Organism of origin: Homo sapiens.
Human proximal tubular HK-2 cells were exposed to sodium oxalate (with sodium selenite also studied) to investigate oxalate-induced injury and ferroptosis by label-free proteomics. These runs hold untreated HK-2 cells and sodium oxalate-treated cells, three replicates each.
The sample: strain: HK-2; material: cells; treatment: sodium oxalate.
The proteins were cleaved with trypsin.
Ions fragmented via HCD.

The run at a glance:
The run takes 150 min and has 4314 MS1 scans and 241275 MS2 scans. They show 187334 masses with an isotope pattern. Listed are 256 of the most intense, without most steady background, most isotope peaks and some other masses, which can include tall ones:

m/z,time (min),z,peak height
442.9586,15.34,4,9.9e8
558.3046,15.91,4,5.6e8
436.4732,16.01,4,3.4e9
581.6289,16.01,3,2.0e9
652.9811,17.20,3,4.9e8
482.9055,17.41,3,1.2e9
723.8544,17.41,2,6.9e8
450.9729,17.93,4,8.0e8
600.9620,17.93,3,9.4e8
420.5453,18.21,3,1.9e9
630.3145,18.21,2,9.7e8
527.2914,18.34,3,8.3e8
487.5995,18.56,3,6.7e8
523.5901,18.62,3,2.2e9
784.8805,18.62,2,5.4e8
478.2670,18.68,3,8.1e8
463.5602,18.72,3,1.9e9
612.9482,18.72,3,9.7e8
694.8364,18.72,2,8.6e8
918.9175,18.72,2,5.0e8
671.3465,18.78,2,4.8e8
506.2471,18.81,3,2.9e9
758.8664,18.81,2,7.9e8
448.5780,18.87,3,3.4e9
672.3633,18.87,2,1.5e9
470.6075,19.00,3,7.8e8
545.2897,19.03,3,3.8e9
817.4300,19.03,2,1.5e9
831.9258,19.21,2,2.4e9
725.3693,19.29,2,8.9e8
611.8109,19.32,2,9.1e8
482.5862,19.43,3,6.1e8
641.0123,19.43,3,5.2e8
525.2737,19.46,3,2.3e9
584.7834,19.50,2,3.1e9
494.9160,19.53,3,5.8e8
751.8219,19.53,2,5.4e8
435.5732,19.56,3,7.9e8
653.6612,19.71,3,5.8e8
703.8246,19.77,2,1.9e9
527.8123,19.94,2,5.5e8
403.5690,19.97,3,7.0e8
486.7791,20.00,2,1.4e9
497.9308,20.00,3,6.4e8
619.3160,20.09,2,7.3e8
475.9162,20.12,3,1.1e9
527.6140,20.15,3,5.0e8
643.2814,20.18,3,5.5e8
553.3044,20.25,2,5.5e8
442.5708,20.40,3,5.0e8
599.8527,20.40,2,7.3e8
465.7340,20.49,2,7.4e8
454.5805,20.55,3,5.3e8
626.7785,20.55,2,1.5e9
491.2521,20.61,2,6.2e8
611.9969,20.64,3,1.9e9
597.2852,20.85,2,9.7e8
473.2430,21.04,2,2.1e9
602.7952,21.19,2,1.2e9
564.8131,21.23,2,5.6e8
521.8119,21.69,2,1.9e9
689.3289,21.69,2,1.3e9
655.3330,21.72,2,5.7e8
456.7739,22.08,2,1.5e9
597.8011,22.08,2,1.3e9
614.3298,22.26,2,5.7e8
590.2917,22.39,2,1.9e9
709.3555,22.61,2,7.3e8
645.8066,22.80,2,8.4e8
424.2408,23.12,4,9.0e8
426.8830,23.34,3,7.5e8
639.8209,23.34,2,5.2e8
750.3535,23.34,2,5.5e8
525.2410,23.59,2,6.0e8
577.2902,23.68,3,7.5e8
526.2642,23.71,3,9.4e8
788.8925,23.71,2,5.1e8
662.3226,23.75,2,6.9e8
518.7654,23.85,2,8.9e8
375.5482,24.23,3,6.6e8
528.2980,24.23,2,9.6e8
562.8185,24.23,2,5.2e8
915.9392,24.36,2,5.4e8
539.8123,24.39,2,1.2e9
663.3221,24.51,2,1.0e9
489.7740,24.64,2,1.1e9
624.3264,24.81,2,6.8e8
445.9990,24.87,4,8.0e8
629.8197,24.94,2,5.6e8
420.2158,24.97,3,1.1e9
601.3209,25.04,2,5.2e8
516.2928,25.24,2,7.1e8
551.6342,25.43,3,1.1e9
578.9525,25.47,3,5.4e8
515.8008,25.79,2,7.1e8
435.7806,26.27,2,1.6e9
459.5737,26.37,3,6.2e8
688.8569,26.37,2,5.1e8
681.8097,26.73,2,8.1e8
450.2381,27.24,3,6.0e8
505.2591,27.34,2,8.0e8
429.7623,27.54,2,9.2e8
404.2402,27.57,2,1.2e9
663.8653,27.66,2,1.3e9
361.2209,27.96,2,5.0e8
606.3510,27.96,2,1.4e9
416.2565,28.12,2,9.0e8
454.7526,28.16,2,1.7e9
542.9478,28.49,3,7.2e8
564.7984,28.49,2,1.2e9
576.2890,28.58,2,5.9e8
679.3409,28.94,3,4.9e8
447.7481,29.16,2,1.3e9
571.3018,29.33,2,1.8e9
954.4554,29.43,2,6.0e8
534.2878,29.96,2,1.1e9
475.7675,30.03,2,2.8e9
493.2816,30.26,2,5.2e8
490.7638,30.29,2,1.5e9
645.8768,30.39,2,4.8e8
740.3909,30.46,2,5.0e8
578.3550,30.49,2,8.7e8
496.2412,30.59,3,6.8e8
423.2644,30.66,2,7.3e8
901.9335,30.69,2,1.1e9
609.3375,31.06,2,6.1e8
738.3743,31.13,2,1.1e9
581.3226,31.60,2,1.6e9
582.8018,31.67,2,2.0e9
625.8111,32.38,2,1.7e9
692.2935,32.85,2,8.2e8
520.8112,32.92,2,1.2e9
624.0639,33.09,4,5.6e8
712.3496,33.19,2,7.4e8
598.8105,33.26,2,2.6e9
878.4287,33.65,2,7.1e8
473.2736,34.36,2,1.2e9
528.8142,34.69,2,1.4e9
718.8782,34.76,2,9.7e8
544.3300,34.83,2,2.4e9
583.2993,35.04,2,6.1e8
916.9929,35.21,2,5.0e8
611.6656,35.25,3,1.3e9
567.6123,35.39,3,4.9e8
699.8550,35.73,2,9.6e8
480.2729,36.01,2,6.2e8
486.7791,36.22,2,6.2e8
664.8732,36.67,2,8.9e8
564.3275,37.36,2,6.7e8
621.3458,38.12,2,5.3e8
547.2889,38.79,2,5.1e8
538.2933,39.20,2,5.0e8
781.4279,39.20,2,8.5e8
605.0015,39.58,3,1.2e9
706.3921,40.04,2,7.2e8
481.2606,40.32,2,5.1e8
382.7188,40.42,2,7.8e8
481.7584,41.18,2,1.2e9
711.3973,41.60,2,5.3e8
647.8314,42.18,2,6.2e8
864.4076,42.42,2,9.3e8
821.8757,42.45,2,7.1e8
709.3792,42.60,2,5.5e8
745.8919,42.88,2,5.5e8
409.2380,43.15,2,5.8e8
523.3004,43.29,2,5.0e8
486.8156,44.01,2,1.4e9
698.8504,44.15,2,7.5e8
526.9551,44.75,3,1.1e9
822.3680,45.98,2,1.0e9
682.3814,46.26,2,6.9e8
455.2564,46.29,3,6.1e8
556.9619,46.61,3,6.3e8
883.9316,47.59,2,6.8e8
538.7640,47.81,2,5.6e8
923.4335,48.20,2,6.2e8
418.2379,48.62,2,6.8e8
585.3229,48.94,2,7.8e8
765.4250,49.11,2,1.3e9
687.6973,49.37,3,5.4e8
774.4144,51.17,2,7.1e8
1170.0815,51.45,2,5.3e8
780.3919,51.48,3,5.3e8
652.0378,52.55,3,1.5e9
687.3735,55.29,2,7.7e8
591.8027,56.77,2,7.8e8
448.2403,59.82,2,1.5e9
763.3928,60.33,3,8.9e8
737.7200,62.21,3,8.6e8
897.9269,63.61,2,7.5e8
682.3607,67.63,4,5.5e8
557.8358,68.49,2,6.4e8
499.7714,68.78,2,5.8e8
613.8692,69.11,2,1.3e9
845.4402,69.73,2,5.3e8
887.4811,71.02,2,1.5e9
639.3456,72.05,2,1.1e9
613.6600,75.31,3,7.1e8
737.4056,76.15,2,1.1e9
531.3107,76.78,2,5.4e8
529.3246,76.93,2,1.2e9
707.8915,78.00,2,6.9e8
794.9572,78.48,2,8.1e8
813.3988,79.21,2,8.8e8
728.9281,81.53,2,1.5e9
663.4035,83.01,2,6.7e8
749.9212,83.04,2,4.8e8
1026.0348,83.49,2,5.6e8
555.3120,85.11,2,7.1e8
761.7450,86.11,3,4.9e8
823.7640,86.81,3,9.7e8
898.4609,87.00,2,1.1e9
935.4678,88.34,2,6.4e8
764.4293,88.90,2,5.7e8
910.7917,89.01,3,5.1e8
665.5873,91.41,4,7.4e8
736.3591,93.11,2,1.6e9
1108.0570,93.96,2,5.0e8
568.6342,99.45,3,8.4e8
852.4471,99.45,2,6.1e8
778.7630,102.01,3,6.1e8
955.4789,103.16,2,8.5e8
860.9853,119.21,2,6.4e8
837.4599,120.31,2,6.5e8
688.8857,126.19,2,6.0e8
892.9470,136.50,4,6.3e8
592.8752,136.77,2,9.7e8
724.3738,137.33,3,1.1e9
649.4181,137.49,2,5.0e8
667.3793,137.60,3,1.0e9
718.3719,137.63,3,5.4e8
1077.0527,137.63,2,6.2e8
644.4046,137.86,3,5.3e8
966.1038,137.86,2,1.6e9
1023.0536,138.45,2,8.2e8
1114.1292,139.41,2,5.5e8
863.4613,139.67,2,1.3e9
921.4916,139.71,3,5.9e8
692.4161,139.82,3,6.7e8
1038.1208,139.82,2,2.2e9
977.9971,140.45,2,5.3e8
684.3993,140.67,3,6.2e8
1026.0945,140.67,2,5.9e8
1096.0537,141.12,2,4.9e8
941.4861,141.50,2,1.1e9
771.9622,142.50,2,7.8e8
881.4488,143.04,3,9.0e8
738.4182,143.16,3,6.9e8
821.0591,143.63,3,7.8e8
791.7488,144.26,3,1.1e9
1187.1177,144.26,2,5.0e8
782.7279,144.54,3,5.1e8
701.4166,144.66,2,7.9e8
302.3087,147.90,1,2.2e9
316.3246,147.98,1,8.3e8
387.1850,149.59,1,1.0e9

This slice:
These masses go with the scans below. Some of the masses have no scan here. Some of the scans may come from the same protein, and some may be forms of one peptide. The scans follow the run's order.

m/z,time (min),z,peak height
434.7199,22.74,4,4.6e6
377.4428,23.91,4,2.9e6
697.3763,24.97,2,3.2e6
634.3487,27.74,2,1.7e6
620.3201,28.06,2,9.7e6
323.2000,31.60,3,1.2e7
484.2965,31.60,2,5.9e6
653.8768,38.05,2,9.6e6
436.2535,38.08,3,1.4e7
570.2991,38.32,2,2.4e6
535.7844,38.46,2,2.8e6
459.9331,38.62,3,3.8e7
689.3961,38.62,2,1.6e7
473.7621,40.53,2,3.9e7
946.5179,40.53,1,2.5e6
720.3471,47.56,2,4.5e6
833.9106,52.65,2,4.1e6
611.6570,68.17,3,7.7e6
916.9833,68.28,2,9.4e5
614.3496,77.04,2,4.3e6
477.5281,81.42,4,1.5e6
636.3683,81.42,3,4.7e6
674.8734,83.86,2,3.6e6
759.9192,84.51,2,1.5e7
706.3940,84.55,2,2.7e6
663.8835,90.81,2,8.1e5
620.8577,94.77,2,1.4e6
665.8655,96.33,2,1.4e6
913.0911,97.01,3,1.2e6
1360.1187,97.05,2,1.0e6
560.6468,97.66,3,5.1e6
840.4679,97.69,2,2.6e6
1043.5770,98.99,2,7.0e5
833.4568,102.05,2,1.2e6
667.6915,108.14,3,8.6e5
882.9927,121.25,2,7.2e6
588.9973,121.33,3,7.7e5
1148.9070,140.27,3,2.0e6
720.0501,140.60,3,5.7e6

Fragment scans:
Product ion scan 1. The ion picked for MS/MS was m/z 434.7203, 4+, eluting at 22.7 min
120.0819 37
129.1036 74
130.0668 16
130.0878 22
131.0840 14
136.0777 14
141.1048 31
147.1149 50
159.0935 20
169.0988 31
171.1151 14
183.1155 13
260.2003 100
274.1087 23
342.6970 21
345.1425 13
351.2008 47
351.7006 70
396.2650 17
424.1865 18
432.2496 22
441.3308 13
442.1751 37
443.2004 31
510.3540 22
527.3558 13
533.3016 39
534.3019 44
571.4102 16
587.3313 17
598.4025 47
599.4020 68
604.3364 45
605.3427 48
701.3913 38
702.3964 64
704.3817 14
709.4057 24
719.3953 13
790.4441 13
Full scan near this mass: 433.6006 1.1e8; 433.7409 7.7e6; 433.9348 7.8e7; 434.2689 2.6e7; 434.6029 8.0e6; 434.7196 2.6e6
Likeliest peptide: QTDMAVNWAGGLHHAK
Probability: 0.65
Not ruled out: something else (confidence 0.35)
Protein: Histone deacetylase 2 (HDAC2, Q92769), if the peptide is right
Marked peaks: {"y1-H2O": 129.1036, "y1": 147.1149, "y5": 605.3427, "y1-NH3": 130.0878, "imm(W)": 159.0935, "y8": 790.4441, "b3": 345.1425, "y7": 719.3953}

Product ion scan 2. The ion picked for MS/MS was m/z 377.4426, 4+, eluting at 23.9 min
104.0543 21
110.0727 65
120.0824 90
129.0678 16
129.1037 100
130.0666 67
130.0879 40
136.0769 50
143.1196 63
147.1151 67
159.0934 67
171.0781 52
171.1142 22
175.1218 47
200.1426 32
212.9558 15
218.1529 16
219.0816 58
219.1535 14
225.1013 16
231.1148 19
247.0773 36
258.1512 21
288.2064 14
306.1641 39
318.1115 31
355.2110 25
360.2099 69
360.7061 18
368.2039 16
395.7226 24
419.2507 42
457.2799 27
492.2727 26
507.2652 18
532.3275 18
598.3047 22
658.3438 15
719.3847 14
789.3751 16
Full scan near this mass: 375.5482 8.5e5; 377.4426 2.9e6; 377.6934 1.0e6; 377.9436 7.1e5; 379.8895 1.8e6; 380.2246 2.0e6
Likeliest peptide: DMAVNWAGGLHHAK
Probability: 0.99
Protein: Histone deacetylase 2 (HDAC2, Q92769)
Marked peaks: {"y1-H2O": 129.1037, "y7++": 360.2099, "imm(W)": 159.0934, "y1": 147.1151, "imm(H)": 110.0727, "a2": 219.0816, "y1-NH3": 130.0879, "b2": 247.0773, "y2-H2O": 200.1426, "b3": 318.1115, "y4": 492.2727, "y3": 355.2110, "y8++": 395.7226, "imm(M)": 104.0543, "y2": 218.1529, "y7": 719.3847}

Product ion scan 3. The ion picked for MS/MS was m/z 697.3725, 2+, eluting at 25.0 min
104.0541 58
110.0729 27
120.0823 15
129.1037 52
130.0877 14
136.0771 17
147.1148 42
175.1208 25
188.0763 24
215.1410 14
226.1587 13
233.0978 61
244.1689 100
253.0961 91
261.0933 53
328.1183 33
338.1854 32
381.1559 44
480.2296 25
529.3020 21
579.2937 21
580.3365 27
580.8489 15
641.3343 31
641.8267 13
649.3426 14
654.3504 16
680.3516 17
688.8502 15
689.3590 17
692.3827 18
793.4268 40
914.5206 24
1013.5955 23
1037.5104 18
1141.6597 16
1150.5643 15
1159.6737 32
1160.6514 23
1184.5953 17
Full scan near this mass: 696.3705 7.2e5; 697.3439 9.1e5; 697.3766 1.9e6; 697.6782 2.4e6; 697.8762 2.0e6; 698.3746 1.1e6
Likeliest peptide: DHQVVINC[Carbamidomethyl]AIPK
Probability: 0.90
Protein: Protein enabled homolog (ENAH, Q8N8S7)
Marked peaks: {"y2": 244.1689, "b2": 253.0961, "y1-H2O": 129.1037, "b3": 381.1559, "y1": 147.1148, "b6-NH3++": 338.1854, "imm(H)": 110.0729, "b4": 480.2296, "y8": 914.5206, "y9": 1013.5955, "b5": 579.2937, "b6": 692.3827, "b9": 1037.5104, "y10": 1141.6597, "b10": 1150.5643, "p-NH3++": 688.8502, "y1-NH3": 130.0877, "y2-H2O": 226.1587}

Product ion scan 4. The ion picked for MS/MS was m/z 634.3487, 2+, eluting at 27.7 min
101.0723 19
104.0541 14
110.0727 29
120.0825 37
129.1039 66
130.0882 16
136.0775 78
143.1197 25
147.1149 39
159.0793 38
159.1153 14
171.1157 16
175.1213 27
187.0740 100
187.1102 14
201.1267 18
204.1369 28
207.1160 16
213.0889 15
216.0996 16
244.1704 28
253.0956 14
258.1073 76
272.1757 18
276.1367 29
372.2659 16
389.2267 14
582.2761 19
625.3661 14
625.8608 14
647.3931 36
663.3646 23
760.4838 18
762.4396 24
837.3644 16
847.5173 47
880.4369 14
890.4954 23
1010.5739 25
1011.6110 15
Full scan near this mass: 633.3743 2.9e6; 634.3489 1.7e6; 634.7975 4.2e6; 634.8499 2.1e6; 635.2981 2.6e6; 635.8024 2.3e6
Likeliest peptide: DAAYSIFQKPK
Probability: 0.99
Protein: Hydroxysteroid dehydrogenase-like protein 2 (HSDL2, Q6YN16)
Marked peaks: {"b2": 187.0740, "imm(Y)": 136.0775, "y1-H2O": 129.1039, "y7": 847.5173, "y1": 147.1149, "a2": 159.0793, "imm(F)": 120.0825, "y5": 647.3931, "int FQ": 276.1367, "y2": 244.1704, "y8": 1010.5739, "imm(Q)": 101.0723, "y6": 760.4838, "int SI": 201.1267, "y3": 372.2659, "y1-NH3": 130.0882, "int IFQ": 389.2267}

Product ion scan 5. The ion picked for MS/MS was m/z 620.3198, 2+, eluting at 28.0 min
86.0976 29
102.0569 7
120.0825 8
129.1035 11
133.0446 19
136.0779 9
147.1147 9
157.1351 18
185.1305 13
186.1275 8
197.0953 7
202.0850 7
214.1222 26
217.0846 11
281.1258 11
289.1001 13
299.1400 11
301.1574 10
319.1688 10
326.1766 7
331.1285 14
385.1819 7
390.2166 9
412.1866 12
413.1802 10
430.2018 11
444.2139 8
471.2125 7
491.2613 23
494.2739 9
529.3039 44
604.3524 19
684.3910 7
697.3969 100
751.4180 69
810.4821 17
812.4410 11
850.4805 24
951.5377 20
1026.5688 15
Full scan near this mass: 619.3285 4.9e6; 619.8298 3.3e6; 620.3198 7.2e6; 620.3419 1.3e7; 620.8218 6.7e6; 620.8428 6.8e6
Likeliest peptide: AGC[Carbamidomethyl]TVFITGASR
Probability: 0.99
Protein: Hydroxysteroid dehydrogenase-like protein 2 (HSDL2, Q6YN16)
Marked peaks: {"y7": 751.4180, "imm(L/I)": 86.0976, "y8": 850.4805, "y5": 491.2613, "y9": 951.5377, "imm(C(cam))": 133.0446, "y6": 604.3524, "b3": 289.1001, "y4": 390.2166, "imm(F)": 120.0825, "b5-H2O": 471.2125}

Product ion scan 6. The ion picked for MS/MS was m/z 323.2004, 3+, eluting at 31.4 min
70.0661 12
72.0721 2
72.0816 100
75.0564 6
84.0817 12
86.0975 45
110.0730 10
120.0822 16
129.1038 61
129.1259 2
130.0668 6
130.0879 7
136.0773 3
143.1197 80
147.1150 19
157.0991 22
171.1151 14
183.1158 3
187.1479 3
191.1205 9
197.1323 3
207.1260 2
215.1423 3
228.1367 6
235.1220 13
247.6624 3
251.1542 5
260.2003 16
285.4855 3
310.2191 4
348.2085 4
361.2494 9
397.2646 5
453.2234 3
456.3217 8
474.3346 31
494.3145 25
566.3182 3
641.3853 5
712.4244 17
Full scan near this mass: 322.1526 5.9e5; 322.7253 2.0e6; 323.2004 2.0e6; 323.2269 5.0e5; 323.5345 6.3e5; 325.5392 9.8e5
Likeliest peptide: VGVAFPHIK
Probability: 0.99
Protein: X-ray repair cross-complementing protein 5 (XRCC5, P13010)
Marked peaks: {"imm(V)": 72.0816, "int VA-CO": 143.1197, "a2": 129.1038, "imm(L/I)": 86.0975, "y4": 494.3145, "b2": 157.0991, "y1": 147.1150, "y6": 712.4244, "imm(F)": 120.0822, "y2": 260.2003, "int VA": 171.1151, "int PH": 235.1220, "imm(K-NH3)": 84.0817, "imm(P)": 70.0661, "imm(H)": 110.0730, "y1-NH3": 130.0879, "int GVA": 228.1367, "y3": 397.2646, "y5": 641.3853, "int HI": 251.1542, "int PHI": 348.2085, "y4++": 247.6624, "int PH-CO": 207.1260}

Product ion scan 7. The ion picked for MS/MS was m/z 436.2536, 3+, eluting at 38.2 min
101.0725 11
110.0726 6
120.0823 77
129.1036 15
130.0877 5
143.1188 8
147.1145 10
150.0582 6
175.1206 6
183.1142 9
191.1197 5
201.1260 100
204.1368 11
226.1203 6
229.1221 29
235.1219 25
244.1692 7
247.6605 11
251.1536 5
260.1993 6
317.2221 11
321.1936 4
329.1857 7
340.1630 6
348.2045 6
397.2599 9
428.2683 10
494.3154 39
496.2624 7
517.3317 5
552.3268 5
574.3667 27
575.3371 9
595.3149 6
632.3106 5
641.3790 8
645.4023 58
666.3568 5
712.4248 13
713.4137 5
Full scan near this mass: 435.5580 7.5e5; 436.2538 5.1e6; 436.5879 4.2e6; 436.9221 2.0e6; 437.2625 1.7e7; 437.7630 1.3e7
Against scan 6, the neutral mass is about 339.16 Da heavier. Shared peaks include that scan's y1, y2, y3, y4, y4++, y5 and y6. Shifted by that mass: scan 6's b2 to 496.2624 (b5 here).
Likeliest peptide: NPQVGVAFPHIK
Probability: 0.99
Protein: X-ray repair cross-complementing protein 5 (XRCC5, P13010)
Marked peaks: {"imm(F)": 120.0823, "y4": 494.3154, "y1-H2O": 129.1036, "y6": 712.4248, "y4++": 247.6605, "imm(Q)": 101.0725, "y1": 147.1145, "y3": 397.2599, "y5": 641.3790, "b5": 496.2624, "b3": 340.1630, "y6-NH3++": 348.2045, "imm(H)": 110.0726, "y2": 260.1993, "b6": 595.3149, "b7": 666.3568, "y1-NH3": 130.0877, "y5++": 321.1936}

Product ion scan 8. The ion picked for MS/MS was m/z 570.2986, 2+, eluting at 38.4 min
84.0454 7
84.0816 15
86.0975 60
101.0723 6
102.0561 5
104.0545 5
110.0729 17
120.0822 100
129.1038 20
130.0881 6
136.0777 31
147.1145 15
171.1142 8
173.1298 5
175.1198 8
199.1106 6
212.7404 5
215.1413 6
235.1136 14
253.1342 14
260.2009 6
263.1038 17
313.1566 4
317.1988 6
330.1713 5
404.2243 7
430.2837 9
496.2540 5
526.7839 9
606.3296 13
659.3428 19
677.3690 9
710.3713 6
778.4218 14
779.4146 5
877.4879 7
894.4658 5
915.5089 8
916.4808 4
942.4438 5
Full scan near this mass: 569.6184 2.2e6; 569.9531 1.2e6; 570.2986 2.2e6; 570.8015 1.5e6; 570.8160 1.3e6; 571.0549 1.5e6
Likeliest peptide: FDVTAPNTFK
Probability: 0.99
Protein: Ras-related protein Rab-7a (RAB7A, P51149)
Marked peaks: {"imm(F)": 120.0822, "y1-H2O": 129.1038, "b2": 263.1038, "y1": 147.1145, "imm(K-NH3)": 84.0816, "y7": 778.4218, "a2": 235.1136, "y5": 606.3296, "y6": 677.3690, "y8": 877.4879, "y1-NH3": 130.0881, "int PNT": 313.1566}

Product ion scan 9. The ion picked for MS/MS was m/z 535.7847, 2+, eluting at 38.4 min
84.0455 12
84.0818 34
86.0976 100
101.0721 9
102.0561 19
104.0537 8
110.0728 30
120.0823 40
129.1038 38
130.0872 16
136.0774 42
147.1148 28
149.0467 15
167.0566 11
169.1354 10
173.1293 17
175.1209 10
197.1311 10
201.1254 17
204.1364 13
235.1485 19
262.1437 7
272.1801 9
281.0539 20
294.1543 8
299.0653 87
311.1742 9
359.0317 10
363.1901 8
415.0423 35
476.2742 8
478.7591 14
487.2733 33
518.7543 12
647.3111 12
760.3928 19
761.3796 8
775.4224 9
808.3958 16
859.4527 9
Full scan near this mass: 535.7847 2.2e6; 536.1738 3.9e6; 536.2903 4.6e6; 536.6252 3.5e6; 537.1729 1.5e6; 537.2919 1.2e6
Likeliest peptide: NPVLC[Carbamidomethyl]PWGK
Probability: 0.99
Protein: S-formylglutathione hydrolase (ESD, P10768)
Marked peaks: {"imm(L/I)": 86.0976, "y1-H2O": 129.1038, "imm(K-NH3)": 84.0818, "y4": 487.2733, "y1": 147.1148, "y6": 760.3928, "y1-NH3": 130.0872, "y8++": 478.7591, "y2": 204.1364, "y5": 647.3111, "b3": 311.1742, "y7": 859.4527}

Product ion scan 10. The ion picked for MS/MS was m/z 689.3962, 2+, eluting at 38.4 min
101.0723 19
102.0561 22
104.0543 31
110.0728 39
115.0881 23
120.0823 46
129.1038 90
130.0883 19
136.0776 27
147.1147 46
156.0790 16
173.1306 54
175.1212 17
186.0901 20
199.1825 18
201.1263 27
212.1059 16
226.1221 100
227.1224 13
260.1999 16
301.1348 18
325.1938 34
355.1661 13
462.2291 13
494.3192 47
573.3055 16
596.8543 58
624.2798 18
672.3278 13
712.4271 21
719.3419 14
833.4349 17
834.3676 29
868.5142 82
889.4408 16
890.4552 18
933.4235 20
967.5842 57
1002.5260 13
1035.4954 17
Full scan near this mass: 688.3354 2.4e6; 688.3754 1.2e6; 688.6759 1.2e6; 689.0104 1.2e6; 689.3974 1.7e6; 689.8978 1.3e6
Compared with scan 7, this peptide measures about 71.04 Da heavier. Recurring here: that scan's y1, y2, y4 and y6.
Likeliest peptide: ANPQVGVAFPHIK
Probability: 0.99
Protein: X-ray repair cross-complementing protein 5 (XRCC5, P13010)
Marked peaks: {"y1-H2O": 129.1038, "y8": 868.5142, "y11++": 596.8543, "y9": 967.5842, "y4": 494.3192, "imm(F)": 120.0823, "y1": 147.1147, "imm(H)": 110.0728, "int PQV": 325.1938, "y6": 712.4271, "b2": 186.0901, "y1-NH3": 130.0883, "imm(Q)": 101.0723, "y2": 260.1999}

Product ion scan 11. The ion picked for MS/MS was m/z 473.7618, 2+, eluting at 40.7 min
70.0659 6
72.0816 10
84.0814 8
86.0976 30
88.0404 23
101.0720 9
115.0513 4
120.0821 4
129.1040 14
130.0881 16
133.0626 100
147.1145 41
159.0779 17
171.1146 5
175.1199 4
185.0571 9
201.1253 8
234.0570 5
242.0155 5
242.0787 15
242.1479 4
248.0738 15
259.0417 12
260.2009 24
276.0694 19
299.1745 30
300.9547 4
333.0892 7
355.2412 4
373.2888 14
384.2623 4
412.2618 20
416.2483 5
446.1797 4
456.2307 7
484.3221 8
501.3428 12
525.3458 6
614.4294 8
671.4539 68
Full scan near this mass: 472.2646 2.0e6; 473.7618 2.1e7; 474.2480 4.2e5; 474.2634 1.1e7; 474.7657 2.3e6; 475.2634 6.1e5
Likeliest peptide: DC[Carbamidomethyl]GLQILK
Probability: 0.99
Protein: Tricarboxylate transport protein, mitochondrial (SLC25A1, P53007)
Marked peaks: {"y6": 671.4539, "y1": 147.1145, "imm(L/I)": 86.0976, "int GLQ": 299.1745, "y2": 260.2009, "a1": 88.0404, "int GLQI": 412.2618, "b2": 276.0694, "y1-NH3": 130.0881, "a2": 248.0738, "y3": 373.2888, "y1-H2O": 129.1040, "y4": 501.3428, "imm(Q)": 101.0720, "y4-NH3": 484.3221, "y5": 614.4294, "imm(K-NH3)": 84.0814, "b3": 333.0892, "int GL": 171.1146, "y7++": 416.2483, "int LQI": 355.2412, "b4": 446.1797}

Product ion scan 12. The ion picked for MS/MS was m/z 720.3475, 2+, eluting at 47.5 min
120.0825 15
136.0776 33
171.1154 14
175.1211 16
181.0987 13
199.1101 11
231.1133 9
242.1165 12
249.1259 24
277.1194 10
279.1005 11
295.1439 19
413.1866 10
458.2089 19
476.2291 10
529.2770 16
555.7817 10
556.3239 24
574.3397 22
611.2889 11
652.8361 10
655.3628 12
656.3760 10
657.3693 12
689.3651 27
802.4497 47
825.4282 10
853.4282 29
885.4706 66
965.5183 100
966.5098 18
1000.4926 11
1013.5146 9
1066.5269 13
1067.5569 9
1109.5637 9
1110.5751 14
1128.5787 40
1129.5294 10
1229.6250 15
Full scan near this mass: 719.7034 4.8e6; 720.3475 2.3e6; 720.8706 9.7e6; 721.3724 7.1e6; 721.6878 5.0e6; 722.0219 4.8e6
Likeliest peptide: EFYDPMTPVNAR
Probability: 0.99
Protein: Claudin-1 (CLDN1, O95832)
Marked peaks: {"y8": 885.4706, "imm(Y)": 136.0776, "y5": 556.3239, "a2": 249.1259, "y1": 175.1211, "imm(F)": 120.0825, "y6": 657.3693, "y9": 1000.4926, "b2": 277.1194}

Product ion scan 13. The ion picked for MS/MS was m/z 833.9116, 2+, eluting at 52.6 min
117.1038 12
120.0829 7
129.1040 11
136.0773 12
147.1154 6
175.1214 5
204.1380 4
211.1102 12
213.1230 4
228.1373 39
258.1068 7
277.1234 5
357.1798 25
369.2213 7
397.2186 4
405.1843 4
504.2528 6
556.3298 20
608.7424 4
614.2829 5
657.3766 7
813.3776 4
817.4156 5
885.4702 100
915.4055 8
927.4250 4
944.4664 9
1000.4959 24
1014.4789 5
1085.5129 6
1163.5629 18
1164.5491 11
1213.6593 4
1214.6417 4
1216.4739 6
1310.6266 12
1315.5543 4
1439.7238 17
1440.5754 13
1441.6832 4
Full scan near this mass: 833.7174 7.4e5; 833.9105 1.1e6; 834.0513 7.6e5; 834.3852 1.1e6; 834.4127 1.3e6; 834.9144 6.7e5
Against scan 12, this peptide measures about 227.13 Da heavier. The peaks in common include that scan's y1, y5, y6, y8 and y9. Shifted by that mass: scan 12's b2 to 504.2528 (b4 here).
Likeliest peptide: VQEFYDPMTPVNAR
Probability: 0.99
Protein: Claudin-1 (CLDN1, O95832)
Marked peaks: {"y8": 885.4702, "b2": 228.1373, "b3": 357.1798, "y9": 1000.4959, "y5": 556.3298, "y10": 1163.5629, "b2-NH3": 211.1102, "y11": 1310.6266, "imm(Y)": 136.0773, "y6": 657.3766, "imm(F)": 120.0829, "b4": 504.2528, "y1": 175.1214, "int EF": 277.1234, "int QEF": 405.1843}

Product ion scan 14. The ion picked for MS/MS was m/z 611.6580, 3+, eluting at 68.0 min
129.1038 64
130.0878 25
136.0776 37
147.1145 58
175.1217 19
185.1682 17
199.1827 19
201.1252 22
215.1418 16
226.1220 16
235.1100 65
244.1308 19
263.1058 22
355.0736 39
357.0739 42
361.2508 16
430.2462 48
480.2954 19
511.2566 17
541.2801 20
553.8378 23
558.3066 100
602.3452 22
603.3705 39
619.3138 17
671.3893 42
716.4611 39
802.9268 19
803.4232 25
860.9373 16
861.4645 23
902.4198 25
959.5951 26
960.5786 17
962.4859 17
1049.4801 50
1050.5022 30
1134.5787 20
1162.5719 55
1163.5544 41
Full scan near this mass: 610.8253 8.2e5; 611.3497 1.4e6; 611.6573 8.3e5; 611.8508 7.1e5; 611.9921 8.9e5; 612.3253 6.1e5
Likeliest peptide: LDSWRDEFLIQASPR
Probability: 0.90
Protein: Ras-related protein Rab-7a (RAB7A, P51149)
Marked peaks: {"y5": 558.3066, "b9": 1162.5719, "b8": 1049.4801, "y4": 430.2462, "y6": 671.3893, "b7": 902.4198, "y13++ isotope": 803.4232, "a2": 201.1252, "a9": 1134.5787, "y5-NH3": 541.2801, "y13++": 802.9268, "y1": 175.1217}

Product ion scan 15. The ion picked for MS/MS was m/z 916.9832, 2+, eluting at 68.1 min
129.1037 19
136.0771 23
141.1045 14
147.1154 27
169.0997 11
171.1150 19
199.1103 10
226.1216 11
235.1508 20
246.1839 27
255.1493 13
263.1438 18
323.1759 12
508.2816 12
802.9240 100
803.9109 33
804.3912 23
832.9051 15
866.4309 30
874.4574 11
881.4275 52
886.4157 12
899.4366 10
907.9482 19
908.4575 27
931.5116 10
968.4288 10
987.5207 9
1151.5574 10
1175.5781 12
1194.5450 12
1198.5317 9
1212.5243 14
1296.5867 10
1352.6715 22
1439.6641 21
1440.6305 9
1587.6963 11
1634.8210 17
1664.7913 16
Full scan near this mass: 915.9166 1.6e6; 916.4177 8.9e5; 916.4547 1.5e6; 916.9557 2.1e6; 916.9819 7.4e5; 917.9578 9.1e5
Likeliest peptide: LDSWRDEFLIQASPR
Probability: 0.60
Not ruled out: something else (confidence 0.40)
Protein: Ras-related protein Rab-7a (RAB7A, P51149), if the peptide is right
Marked peaks: {"y13++": 802.9240, "p-NH3++": 908.4575, "p-H2O++": 907.9482, "y2-NH3": 255.1493}

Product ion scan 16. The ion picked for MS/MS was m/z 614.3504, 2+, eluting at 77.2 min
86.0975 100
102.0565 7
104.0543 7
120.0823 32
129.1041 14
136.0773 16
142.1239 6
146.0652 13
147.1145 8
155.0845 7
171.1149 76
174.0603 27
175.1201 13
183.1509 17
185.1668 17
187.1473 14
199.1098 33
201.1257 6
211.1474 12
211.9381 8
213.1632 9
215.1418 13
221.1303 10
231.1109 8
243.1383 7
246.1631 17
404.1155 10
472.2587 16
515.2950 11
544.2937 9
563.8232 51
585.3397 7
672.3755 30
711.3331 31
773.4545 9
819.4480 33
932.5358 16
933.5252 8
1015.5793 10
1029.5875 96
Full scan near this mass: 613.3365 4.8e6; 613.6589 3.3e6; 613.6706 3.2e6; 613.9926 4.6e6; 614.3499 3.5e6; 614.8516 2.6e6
Likeliest peptide: TPPLFSLPEAR
Probability: 0.99
Protein: THO complex subunit 1 (THOC1, Q96FV9)
Marked peaks: {"imm(L/I)": 86.0975, "y9": 1029.5875, "a2": 171.1149, "y10++": 563.8232, "y7": 819.4480, "b2": 199.1098, "imm(F)": 120.0823, "y6": 672.3755, "int PL-CO": 183.1509, "y2": 246.1631, "y4": 472.2587, "y8": 932.5358, "y1": 175.1201, "int PL": 211.1474, "y9++": 515.2950, "imm(E)": 102.0565, "y5": 585.3397, "int SL": 201.1257}

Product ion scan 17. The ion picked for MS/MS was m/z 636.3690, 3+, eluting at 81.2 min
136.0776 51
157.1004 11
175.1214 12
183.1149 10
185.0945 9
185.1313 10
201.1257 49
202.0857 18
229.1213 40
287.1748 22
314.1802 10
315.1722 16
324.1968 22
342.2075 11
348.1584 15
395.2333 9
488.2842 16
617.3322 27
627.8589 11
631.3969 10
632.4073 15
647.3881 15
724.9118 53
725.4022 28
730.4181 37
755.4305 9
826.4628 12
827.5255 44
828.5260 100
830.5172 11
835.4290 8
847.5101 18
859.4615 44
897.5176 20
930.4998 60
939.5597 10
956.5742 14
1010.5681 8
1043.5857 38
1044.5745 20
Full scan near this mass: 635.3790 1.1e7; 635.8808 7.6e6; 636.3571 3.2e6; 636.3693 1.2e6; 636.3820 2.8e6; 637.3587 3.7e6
Compared with scan 4, the neutral mass is about 639.40 Da heavier. Recurring here: that scan's y5, y7 and y8. Shifted by that mass: scan 4's b2 to 826.4628 (b8 here).
Likeliest peptide: KVDIIADAAYSIFQKPK
Probability: 0.90
Protein: Hydroxysteroid dehydrogenase-like protein 2 (HSDL2, Q6YN16)
Marked peaks: {"imm(Y)": 136.0776, "y5++": 324.1968, "b9": 897.5176, "y7": 847.5101, "y5": 647.3881, "b8": 826.4628, "b7": 755.4305, "y8": 1010.5681}

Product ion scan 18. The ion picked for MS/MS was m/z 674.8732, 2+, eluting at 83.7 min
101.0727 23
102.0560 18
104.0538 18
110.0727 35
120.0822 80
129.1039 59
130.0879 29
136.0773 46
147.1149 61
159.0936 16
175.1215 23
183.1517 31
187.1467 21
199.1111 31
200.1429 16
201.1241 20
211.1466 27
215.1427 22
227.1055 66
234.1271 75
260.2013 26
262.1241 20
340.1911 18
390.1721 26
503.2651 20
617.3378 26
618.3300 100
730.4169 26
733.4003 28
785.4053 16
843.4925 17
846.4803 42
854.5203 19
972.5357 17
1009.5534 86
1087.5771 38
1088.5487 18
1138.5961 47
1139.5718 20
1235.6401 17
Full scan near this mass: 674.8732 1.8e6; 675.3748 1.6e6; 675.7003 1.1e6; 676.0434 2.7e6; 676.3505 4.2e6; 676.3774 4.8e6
Likeliest peptide: LPEYLENMVIK
Probability: 0.99
Protein: THO complex subunit 1 (THOC1, Q96FV9)
Marked peaks: {"y10++": 618.3300, "y8": 1009.5534, "int PE": 227.1055, "y1": 147.1149, "y1-H2O": 129.1039, "y9": 1138.5961, "imm(Y)": 136.0773, "y7": 846.4803, "a2": 183.1517, "int PE-CO": 199.1111, "y1-NH3": 130.0879, "y6": 733.4003, "b2": 211.1466, "int PEY": 390.1721, "y2": 260.2013, "b3": 340.1911, "imm(M)": 104.0538, "imm(E)": 102.0560, "y10": 1235.6401}

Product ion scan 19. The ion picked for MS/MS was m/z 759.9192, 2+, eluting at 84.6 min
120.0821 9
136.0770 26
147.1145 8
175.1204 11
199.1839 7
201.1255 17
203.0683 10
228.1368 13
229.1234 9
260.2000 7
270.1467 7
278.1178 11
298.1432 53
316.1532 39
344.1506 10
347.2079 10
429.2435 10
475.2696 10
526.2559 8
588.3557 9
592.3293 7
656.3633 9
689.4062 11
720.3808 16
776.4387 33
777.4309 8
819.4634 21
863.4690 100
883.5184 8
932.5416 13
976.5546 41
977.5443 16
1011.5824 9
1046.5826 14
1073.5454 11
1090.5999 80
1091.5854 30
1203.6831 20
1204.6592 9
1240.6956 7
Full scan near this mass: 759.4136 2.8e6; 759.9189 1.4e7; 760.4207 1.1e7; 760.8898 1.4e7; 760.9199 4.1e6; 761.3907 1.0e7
Likeliest peptide: DSLLNLSSTLQATR
Probability: 0.99
Protein: Claudin-1 (CLDN1, O95832)
Marked peaks: {"y8": 863.4690, "y10": 1090.5999, "b3-H2O": 298.1432, "y9": 976.5546, "b3": 316.1532, "y7": 776.4387, "y11": 1203.6831, "int SL": 201.1255, "int LN": 228.1368, "y6": 689.4062, "y1": 175.1204, "b4": 429.2435, "y3": 347.2079, "y4": 475.2696, "b2": 203.0683, "y5": 588.3557, "b6": 656.3633, "b5-NH3": 526.2559}

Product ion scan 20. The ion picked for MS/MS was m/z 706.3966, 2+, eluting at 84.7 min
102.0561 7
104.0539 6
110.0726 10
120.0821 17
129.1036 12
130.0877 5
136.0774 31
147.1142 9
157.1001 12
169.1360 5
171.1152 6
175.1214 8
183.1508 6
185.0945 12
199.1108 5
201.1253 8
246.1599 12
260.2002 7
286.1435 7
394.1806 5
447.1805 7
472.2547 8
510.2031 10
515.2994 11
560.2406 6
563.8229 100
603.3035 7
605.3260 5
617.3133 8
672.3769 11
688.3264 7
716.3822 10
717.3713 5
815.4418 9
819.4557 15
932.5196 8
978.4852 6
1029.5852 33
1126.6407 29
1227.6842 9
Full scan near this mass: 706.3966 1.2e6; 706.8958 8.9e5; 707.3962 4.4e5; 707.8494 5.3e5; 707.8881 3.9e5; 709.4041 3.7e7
Relative to scan 16, this peptide measures about 184.09 Da heavier. Shared peaks include that scan's y1, y2, y4, y6, y9, y9++ and y10++.
Likeliest peptide: SPTPPLFSLPEAR
Probability: 0.99
Protein: THO complex subunit 1 (THOC1, Q96FV9)
Marked peaks: {"y10++": 563.8229, "y9": 1029.5852, "y10": 1126.6407, "imm(F)": 120.0821, "y2": 246.1599, "b2": 185.0945, "a2": 157.1001, "y9++": 515.2994, "y6": 672.3769, "y11": 1227.6842, "int SL": 201.1253, "y4": 472.2547, "y1": 175.1214, "imm(E)": 102.0561, "b3": 286.1435, "int PT-CO": 171.1152, "int PT": 199.1108}

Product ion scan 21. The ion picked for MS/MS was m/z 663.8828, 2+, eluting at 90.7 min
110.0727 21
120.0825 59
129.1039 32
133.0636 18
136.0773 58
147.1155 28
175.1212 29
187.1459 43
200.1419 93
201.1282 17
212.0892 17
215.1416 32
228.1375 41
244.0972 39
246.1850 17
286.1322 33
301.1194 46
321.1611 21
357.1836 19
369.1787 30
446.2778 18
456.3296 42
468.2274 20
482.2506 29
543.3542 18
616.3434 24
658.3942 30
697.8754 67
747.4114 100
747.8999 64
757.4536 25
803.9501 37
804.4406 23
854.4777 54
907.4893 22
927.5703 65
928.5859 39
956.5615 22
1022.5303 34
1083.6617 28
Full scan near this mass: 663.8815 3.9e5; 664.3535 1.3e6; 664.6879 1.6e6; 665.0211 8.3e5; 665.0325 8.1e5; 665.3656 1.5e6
Likeliest peptide: DQGVGLVLQELR
Probability: 0.99
Protein: N-sulphoglucosamine sulphohydrolase (SGSH, P51688)
Marked peaks: {"y8": 927.5703, "b3": 301.1194, "b2": 244.0972, "b10-NH3": 1022.5303, "y5": 658.3942, "y1": 175.1212, "y10": 1083.6617, "y6": 757.4536}

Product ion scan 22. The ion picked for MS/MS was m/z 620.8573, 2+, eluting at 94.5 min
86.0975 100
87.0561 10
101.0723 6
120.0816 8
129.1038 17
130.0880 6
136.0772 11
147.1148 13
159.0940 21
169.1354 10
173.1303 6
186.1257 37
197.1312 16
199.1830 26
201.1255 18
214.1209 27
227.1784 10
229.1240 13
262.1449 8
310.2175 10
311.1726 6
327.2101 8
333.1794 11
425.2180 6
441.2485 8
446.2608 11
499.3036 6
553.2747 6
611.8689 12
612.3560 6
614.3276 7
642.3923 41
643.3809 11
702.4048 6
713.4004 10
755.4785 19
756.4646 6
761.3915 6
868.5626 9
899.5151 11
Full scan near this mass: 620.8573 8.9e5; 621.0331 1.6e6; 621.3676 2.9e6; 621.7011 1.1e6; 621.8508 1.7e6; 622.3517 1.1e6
Likeliest peptide: DILSVVDLNPR
Probability: 0.65
Not ruled out: something else (confidence 0.35)
Protein: Exportin-T (XPOT, O43592), if the peptide is right
Marked peaks: {"imm(L/I)": 86.0975, "a2": 201.1255, "imm(N)": 87.0561, "y6": 713.4004, "y8-H2O++": 441.2485, "y5": 614.3276, "y4": 499.3036}

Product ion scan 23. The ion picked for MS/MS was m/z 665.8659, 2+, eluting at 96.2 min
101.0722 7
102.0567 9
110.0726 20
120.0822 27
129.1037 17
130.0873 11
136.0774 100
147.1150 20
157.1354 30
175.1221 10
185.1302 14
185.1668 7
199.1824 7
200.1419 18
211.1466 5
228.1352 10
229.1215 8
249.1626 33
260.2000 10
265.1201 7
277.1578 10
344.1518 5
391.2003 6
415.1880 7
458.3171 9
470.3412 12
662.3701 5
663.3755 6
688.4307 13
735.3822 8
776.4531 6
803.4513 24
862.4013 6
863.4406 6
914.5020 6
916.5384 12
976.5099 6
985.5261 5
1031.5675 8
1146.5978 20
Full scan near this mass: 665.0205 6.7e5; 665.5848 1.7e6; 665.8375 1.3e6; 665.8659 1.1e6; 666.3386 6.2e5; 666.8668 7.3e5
Likeliest peptide: ALDDLDMVAIVR
Probability: 0.99
Protein: X-ray repair cross-complementing protein 5 (XRCC5, P13010)
Marked peaks: {"a2": 157.1354, "y7": 803.4513, "y10": 1146.5978, "b2": 185.1302, "y6": 688.4307, "y8": 916.5384, "y1": 175.1221, "y4": 458.3171, "y9": 1031.5675, "b4": 415.1880, "int LDD": 344.1518}

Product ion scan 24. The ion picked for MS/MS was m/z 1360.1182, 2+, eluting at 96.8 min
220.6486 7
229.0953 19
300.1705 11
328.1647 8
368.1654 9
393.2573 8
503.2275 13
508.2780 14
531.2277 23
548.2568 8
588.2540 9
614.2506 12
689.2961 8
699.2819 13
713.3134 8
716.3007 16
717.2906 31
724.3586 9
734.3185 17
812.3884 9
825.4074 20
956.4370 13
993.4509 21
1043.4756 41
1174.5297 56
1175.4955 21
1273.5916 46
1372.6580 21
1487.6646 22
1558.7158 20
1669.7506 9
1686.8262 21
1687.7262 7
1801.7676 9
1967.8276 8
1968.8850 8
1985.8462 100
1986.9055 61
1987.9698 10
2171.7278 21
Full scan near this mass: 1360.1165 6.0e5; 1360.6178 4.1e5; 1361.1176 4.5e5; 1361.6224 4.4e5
Likeliest peptide: GGNVGYGEPSDQADVVMSMTTDDFVK
Probability: 0.99
Protein: Hydroxysteroid dehydrogenase-like protein 2 (HSDL2, Q6YN16)
Marked peaks: {"y18": 1985.8462, "y10": 1174.5297, "y11": 1273.5916, "y9": 1043.4756, "b8-NH3": 717.2906, "b6-NH3": 531.2277, "y13": 1487.6646, "y18++": 993.4509, "y12": 1372.6580, "y14": 1558.7158, "y7": 825.4074, "b3": 229.0953, "b8": 734.3185, "b8-H2O": 716.3007, "y4": 508.2780, "y8": 956.4370, "int PSDQAD": 614.2506, "a4": 300.1705, "y16": 1801.7676, "y6": 724.3586, "b7-NH3": 588.2540, "b5-NH3": 368.1654, "y15-NH3": 1669.7506, "b6": 548.2568, "y3": 393.2573, "y18-NH3": 1968.8850, "b4": 328.1647}

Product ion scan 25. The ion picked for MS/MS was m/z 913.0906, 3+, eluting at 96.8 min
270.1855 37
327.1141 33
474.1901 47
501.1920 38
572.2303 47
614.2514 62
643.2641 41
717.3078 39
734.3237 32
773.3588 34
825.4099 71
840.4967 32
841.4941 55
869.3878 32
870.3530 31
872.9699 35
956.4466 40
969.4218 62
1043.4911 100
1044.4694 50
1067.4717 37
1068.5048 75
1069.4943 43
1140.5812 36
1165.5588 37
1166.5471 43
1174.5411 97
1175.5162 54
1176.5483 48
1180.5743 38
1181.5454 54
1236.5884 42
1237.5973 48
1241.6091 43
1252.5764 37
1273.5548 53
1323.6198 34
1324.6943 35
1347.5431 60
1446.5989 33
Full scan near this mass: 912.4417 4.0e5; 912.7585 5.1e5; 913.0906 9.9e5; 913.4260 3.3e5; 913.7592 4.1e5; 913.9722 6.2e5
Likeliest peptide: GGNVGYGEPSDQADVVM[Oxidation]SMTTDDFVK isolated at M+2
Probability: 0.55
Not ruled out: GGNVGYGEP[Oxidation]SDQADVVMSMTTDDFVK isolated at M+2 (confidence 0.05); something else (confidence 0.40)
Protein: Hydroxysteroid dehydrogenase-like protein 2 (HSDL2, Q6YN16), if the peptide is right
Marked peaks (first sequence): {"y9": 1043.4911, "y7": 825.4099, "b14": 1347.5431, "y8": 956.4466, "b15": 1446.5989, "b8": 734.3237}

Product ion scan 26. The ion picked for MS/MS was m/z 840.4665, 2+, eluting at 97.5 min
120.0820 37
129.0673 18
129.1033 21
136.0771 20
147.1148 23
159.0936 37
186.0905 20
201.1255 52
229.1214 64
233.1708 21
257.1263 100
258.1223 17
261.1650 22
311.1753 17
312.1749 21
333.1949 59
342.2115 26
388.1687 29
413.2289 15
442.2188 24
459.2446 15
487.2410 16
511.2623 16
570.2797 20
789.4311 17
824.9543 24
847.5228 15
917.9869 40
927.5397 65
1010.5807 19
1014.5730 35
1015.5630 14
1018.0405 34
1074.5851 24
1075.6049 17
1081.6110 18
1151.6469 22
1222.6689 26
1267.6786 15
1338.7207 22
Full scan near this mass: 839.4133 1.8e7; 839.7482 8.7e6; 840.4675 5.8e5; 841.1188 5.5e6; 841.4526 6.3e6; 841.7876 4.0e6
Likeliest peptide: DIIADAAYSIFQKPK
Probability: 0.90
Protein: Hydroxysteroid dehydrogenase-like protein 2 (HSDL2, Q6YN16)
Marked peaks: {"b2": 229.1214, "a2": 201.1255, "imm(F)": 120.0820, "y1": 147.1148, "y12": 1338.7207, "y1-H2O": 129.1033, "imm(Y)": 136.0771, "y8": 1010.5807, "y9": 1081.6110, "int YSIF": 511.2623, "y11": 1267.6786}

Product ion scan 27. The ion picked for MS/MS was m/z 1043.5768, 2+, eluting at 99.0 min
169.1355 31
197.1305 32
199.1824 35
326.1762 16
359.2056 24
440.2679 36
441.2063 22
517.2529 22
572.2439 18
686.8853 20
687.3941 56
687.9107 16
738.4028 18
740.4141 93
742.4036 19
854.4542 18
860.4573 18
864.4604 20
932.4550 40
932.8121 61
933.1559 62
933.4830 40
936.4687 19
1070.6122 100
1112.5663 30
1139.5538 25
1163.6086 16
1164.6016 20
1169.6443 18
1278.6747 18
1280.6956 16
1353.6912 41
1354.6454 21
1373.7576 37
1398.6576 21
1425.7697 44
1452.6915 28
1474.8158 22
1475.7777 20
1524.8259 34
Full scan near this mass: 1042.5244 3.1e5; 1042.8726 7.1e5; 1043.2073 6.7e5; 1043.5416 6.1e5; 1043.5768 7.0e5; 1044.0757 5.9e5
Likeliest peptide: YGGNGIVGAQVPLGAGIALAC[Carbamidomethyl]K
Probability: 0.50
Not ruled out: something else (confidence 0.50)
Protein: Pyruvate dehydrogenase E1 component subunit alpha, somatic form, mitochondrial (PDHA1, P08559), if the peptide is right
Marked peaks: {"y11": 1070.6122, "y15": 1425.7697, "b17": 1524.8259, "y9": 860.4573, "y13-NH3": 1280.6956}

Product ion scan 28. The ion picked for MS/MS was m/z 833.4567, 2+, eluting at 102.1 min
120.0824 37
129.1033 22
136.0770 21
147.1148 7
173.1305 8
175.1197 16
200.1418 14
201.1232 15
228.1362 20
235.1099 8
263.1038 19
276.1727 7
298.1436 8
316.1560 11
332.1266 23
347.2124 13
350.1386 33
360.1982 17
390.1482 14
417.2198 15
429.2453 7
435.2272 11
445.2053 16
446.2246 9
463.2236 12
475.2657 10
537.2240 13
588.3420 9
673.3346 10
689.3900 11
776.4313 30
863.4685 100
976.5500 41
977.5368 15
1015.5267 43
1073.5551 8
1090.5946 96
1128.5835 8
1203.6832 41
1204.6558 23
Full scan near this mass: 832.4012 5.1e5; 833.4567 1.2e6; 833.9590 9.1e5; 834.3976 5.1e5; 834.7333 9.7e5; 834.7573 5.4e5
Relative to scan 19, the neutral mass is about 147.07 Da heavier. The peaks in common include scan 19's y4, y5, y6, y7, y8, y9, y10 and y11. Moved by the same mass: that scan's b2 to 350.1386 (b3 here), b3 to 463.2236 (b4 here).
Likeliest peptide: FDSLLNLSSTLQATR
Probability: 0.99
Protein: Claudin-1 (CLDN1, O95832)
Marked peaks: {"y8": 863.4685, "y10": 1090.5946, "y11": 1203.6832, "y9": 976.5500, "imm(F)": 120.0824, "b3": 350.1386, "y7": 776.4313, "b3-H2O": 332.1266, "int LN": 228.1362, "b2": 263.1038, "b4-H2O": 445.2053, "y1": 175.1197, "int SL": 201.1232, "int LN-CO": 200.1418, "y3": 347.2124, "b4": 463.2236, "y6": 689.3900, "a4": 435.2272, "b6-NH3": 673.3346, "y4": 475.2657, "y5": 588.3420, "y10-NH3": 1073.5551, "a2": 235.1099, "int SL-CO": 173.1305, "y2": 276.1727}

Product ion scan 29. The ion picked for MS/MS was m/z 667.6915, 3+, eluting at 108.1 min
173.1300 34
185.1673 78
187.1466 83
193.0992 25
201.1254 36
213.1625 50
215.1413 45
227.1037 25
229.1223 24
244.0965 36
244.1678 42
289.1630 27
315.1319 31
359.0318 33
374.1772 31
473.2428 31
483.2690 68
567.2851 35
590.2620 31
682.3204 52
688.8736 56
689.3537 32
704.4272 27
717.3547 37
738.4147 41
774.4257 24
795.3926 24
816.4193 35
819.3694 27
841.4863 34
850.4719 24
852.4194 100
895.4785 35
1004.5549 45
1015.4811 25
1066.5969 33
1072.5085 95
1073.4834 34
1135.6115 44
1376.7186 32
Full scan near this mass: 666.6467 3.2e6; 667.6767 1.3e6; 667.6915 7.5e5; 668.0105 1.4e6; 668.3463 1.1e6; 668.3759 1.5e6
Likeliest peptide: TDTLEDLFPTTK[Carbamyl]IPNPR
Probability: 0.35
Not ruled out: something else (confidence 0.65)
Protein: X-ray repair cross-complementing protein 5 (XRCC5, P13010), if the peptide is right
Marked peaks: {"y4": 483.2690, "y9": 1066.5969}

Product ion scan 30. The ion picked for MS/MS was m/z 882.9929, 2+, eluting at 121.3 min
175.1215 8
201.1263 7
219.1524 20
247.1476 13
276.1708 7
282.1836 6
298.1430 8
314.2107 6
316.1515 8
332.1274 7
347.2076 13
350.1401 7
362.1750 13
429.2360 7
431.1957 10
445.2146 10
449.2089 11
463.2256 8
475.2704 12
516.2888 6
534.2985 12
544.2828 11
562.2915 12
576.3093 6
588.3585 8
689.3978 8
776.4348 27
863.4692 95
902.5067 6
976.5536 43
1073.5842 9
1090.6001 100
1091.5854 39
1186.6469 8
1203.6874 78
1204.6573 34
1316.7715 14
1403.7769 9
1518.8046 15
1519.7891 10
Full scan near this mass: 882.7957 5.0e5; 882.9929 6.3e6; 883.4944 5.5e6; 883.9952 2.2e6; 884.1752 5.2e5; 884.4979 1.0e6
Against scan 28, the neutral mass is about 99.07 Da heavier. Recurring here: that scan's y3, y4, y6, y7, y8, y9, y10 and y11. Moved by the same mass: that scan's b2 to 362.1750 (b3 here), b3 to 449.2089 (b4 here), b4 to 562.2915 (b5 here).
Likeliest peptide: VFDSLLNLSSTLQATR
Probability: 0.99
Protein: Claudin-1 (CLDN1, O95832)
Marked peaks: {"y10": 1090.6001, "y8": 863.4692, "y11": 1203.6874, "y9": 976.5536, "y7": 776.4348, "a2": 219.1524, "y12": 1316.7715, "b3": 362.1750, "y3": 347.2076, "b2": 247.1476, "a5": 534.2985, "y4": 475.2704, "b5": 562.2915, "b4": 449.2089, "b5-H2O": 544.2828, "b4-H2O": 431.1957, "y10-NH3": 1073.5842, "int DSL": 316.1515, "y6": 689.3978, "y11-NH3": 1186.6469, "int DSL-H2O": 298.1430, "y1": 175.1215, "y5": 588.3585, "int FDSL": 463.2256, "int FDS-H2O": 332.1274, "int FDS": 350.1401, "y2": 276.1708, "int SL": 201.1263, "int SLL": 314.2107, "b8": 902.5067}

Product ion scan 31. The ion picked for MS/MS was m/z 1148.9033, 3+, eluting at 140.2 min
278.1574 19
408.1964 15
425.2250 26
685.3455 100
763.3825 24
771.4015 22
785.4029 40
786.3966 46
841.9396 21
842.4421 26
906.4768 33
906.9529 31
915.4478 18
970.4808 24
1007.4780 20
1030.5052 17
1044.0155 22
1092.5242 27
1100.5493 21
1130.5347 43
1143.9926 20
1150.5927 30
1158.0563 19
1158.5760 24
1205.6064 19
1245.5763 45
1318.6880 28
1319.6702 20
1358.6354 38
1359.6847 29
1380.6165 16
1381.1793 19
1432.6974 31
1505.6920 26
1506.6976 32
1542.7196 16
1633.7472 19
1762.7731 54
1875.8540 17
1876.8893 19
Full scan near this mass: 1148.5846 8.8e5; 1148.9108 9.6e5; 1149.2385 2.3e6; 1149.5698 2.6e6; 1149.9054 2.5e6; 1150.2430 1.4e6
Likeliest peptide: KASFEEASNQLINHIEQFLDTNETPYFMK
Probability: 0.90
Protein: X-ray repair cross-complementing protein 5 (XRCC5, P13010)
Marked peaks: {"y5": 685.3455, "y14": 1762.7731, "y6": 786.3966, "y9": 1130.5347, "y11": 1358.6354, "y12 isotope": 1506.6976, "b13": 1432.6974, "b12": 1318.6880, "y3": 425.2250, "b15++ isotope": 842.4421, "y12": 1505.6920, "b17++": 970.4808, "b18++": 1044.0155, "b15++": 841.9396, "b19++": 1100.5493, "y13": 1633.7472, "b20++": 1158.0563, "y2": 278.1574, "y15": 1875.8540, "y3-NH3": 408.1964}

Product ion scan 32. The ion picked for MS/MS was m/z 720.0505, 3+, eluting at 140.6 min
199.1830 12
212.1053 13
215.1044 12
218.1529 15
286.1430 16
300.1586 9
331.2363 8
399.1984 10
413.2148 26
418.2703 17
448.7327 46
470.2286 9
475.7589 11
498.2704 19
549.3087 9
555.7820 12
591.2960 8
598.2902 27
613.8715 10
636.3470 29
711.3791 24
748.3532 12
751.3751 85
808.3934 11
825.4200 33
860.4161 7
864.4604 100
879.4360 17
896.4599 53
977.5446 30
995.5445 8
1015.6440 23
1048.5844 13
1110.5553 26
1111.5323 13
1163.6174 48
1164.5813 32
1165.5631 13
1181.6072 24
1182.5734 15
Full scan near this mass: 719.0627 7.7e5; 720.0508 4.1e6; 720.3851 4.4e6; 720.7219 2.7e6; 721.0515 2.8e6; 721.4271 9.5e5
Likeliest peptide: APTEAQLNAVDALIDSMSLAK
Probability: 0.98
Protein: X-ray repair cross-complementing protein 5 (XRCC5, P13010)
Marked peaks: {"y8": 864.4604, "y7": 751.3751, "b9": 896.4599, "y11": 1163.6174, "b8": 825.4200, "y9": 977.5446, "y6": 636.3470, "b6": 598.2902, "b11": 1110.5553, "b7": 711.3791, "y4": 418.2703, "b9-NH3": 879.4360, "int AVD": 286.1430, "y2": 218.1529, "y10": 1048.5844, "int VD": 215.1044, "b8-NH3": 808.3934, "y5": 549.3087, "b5": 470.2286, "int DAL": 300.1586, "y3": 331.2363}

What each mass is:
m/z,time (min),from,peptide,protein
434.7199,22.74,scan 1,QTDMAVNWAGGLHHAK (uncertain),"HDAC2, if the peptide is right"
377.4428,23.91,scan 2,DMAVNWAGGLHHAK,HDAC2
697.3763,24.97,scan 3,DHQVVINC[Carbamidomethyl]AIPK,ENAH
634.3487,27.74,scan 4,DAAYSIFQKPK,HSDL2
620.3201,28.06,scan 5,AGC[Carbamidomethyl]TVFITGASR,HSDL2
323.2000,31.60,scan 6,VGVAFPHIK,XRCC5
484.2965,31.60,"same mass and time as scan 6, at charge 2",VGVAFPHIK,XRCC5
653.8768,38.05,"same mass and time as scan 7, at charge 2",NPQVGVAFPHIK,XRCC5
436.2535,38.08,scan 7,NPQVGVAFPHIK,XRCC5
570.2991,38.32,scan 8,FDVTAPNTFK,RAB7A
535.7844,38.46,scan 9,NPVLC[Carbamidomethyl]PWGK,ESD
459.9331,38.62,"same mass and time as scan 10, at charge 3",ANPQVGVAFPHIK,XRCC5
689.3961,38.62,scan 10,ANPQVGVAFPHIK,XRCC5
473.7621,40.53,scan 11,DC[Carbamidomethyl]GLQILK,SLC25A1
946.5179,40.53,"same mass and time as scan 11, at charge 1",DC[Carbamidomethyl]GLQILK,SLC25A1
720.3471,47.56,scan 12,EFYDPMTPVNAR,CLDN1
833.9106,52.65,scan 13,VQEFYDPMTPVNAR,CLDN1
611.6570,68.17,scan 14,LDSWRDEFLIQASPR,RAB7A
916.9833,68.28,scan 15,LDSWRDEFLIQASPR (uncertain),"RAB7A, if the peptide is right"
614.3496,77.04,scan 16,TPPLFSLPEAR,THOC1
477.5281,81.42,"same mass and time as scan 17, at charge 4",KVDIIADAAYSIFQKPK,HSDL2
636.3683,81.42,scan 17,KVDIIADAAYSIFQKPK,HSDL2
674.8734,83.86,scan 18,LPEYLENMVIK,THOC1
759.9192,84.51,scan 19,DSLLNLSSTLQATR,CLDN1
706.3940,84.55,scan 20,SPTPPLFSLPEAR,THOC1
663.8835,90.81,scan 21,DQGVGLVLQELR,SGSH
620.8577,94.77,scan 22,DILSVVDLNPR (uncertain),"XPOT, if the peptide is right"
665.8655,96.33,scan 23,ALDDLDMVAIVR,XRCC5
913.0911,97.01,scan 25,GGNVGYGEPSDQADVVM[Oxidation]SMTTDDFVK isolated at M+2 (uncertain),"HSDL2, if the peptide is right"
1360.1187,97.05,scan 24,GGNVGYGEPSDQADVVMSMTTDDFVK,HSDL2
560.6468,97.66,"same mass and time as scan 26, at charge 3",DIIADAAYSIFQKPK,HSDL2
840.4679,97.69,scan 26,DIIADAAYSIFQKPK,HSDL2
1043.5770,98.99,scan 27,YGGNGIVGAQVPLGAGIALAC[Carbamidomethyl]K (uncertain),"PDHA1, if the peptide is right"
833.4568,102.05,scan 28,FDSLLNLSSTLQATR,CLDN1
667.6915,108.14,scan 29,TDTLEDLFPTTK[Carbamyl]IPNPR (only a guess),"XRCC5, if the peptide is right"
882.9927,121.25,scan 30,VFDSLLNLSSTLQATR,CLDN1
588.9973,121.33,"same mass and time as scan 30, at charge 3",VFDSLLNLSSTLQATR,CLDN1
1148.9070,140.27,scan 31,KASFEEASNQLINHIEQFLDTNETPYFMK,XRCC5
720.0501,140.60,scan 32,APTEAQLNAVDALIDSMSLAK,XRCC5

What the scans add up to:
- Scans 4, 5, 17, 24 and 26: 5 peptides of Hydroxysteroid dehydrogenase-like protein 2 (HSDL2, Q6YN16). These scans cover residues 9-20, 220-236 and 353-378 of its 418 residues. Scan 25 may belong here too.
- Scans 6, 7, 10, 23, 31 and 32: 6 peptides of X-ray repair cross-complementing protein 5 (XRCC5, P13010). These scans cover residues 383-394, 401-413, 445-465 and 606-634 of its 732 residues. Scan 29 may belong here too.
- Scans 8 and 14: 2 peptides of Ras-related protein Rab-7a (RAB7A, P51149). These scans cover residues 88-97 and 99-113 of its 207 residues. Scan 15 may belong here too.
- Scans 12, 13, 19, 28 and 30: 5 peptides of Claudin-1 (CLDN1, O95832). These scans cover residues 66-81 and 145-158 of its 211 residues.
- Scans 16, 18 and 20: 3 peptides of THO complex subunit 1 (THOC1, Q96FV9). These scans cover residues 2-14 and 518-528 of its 657 residues.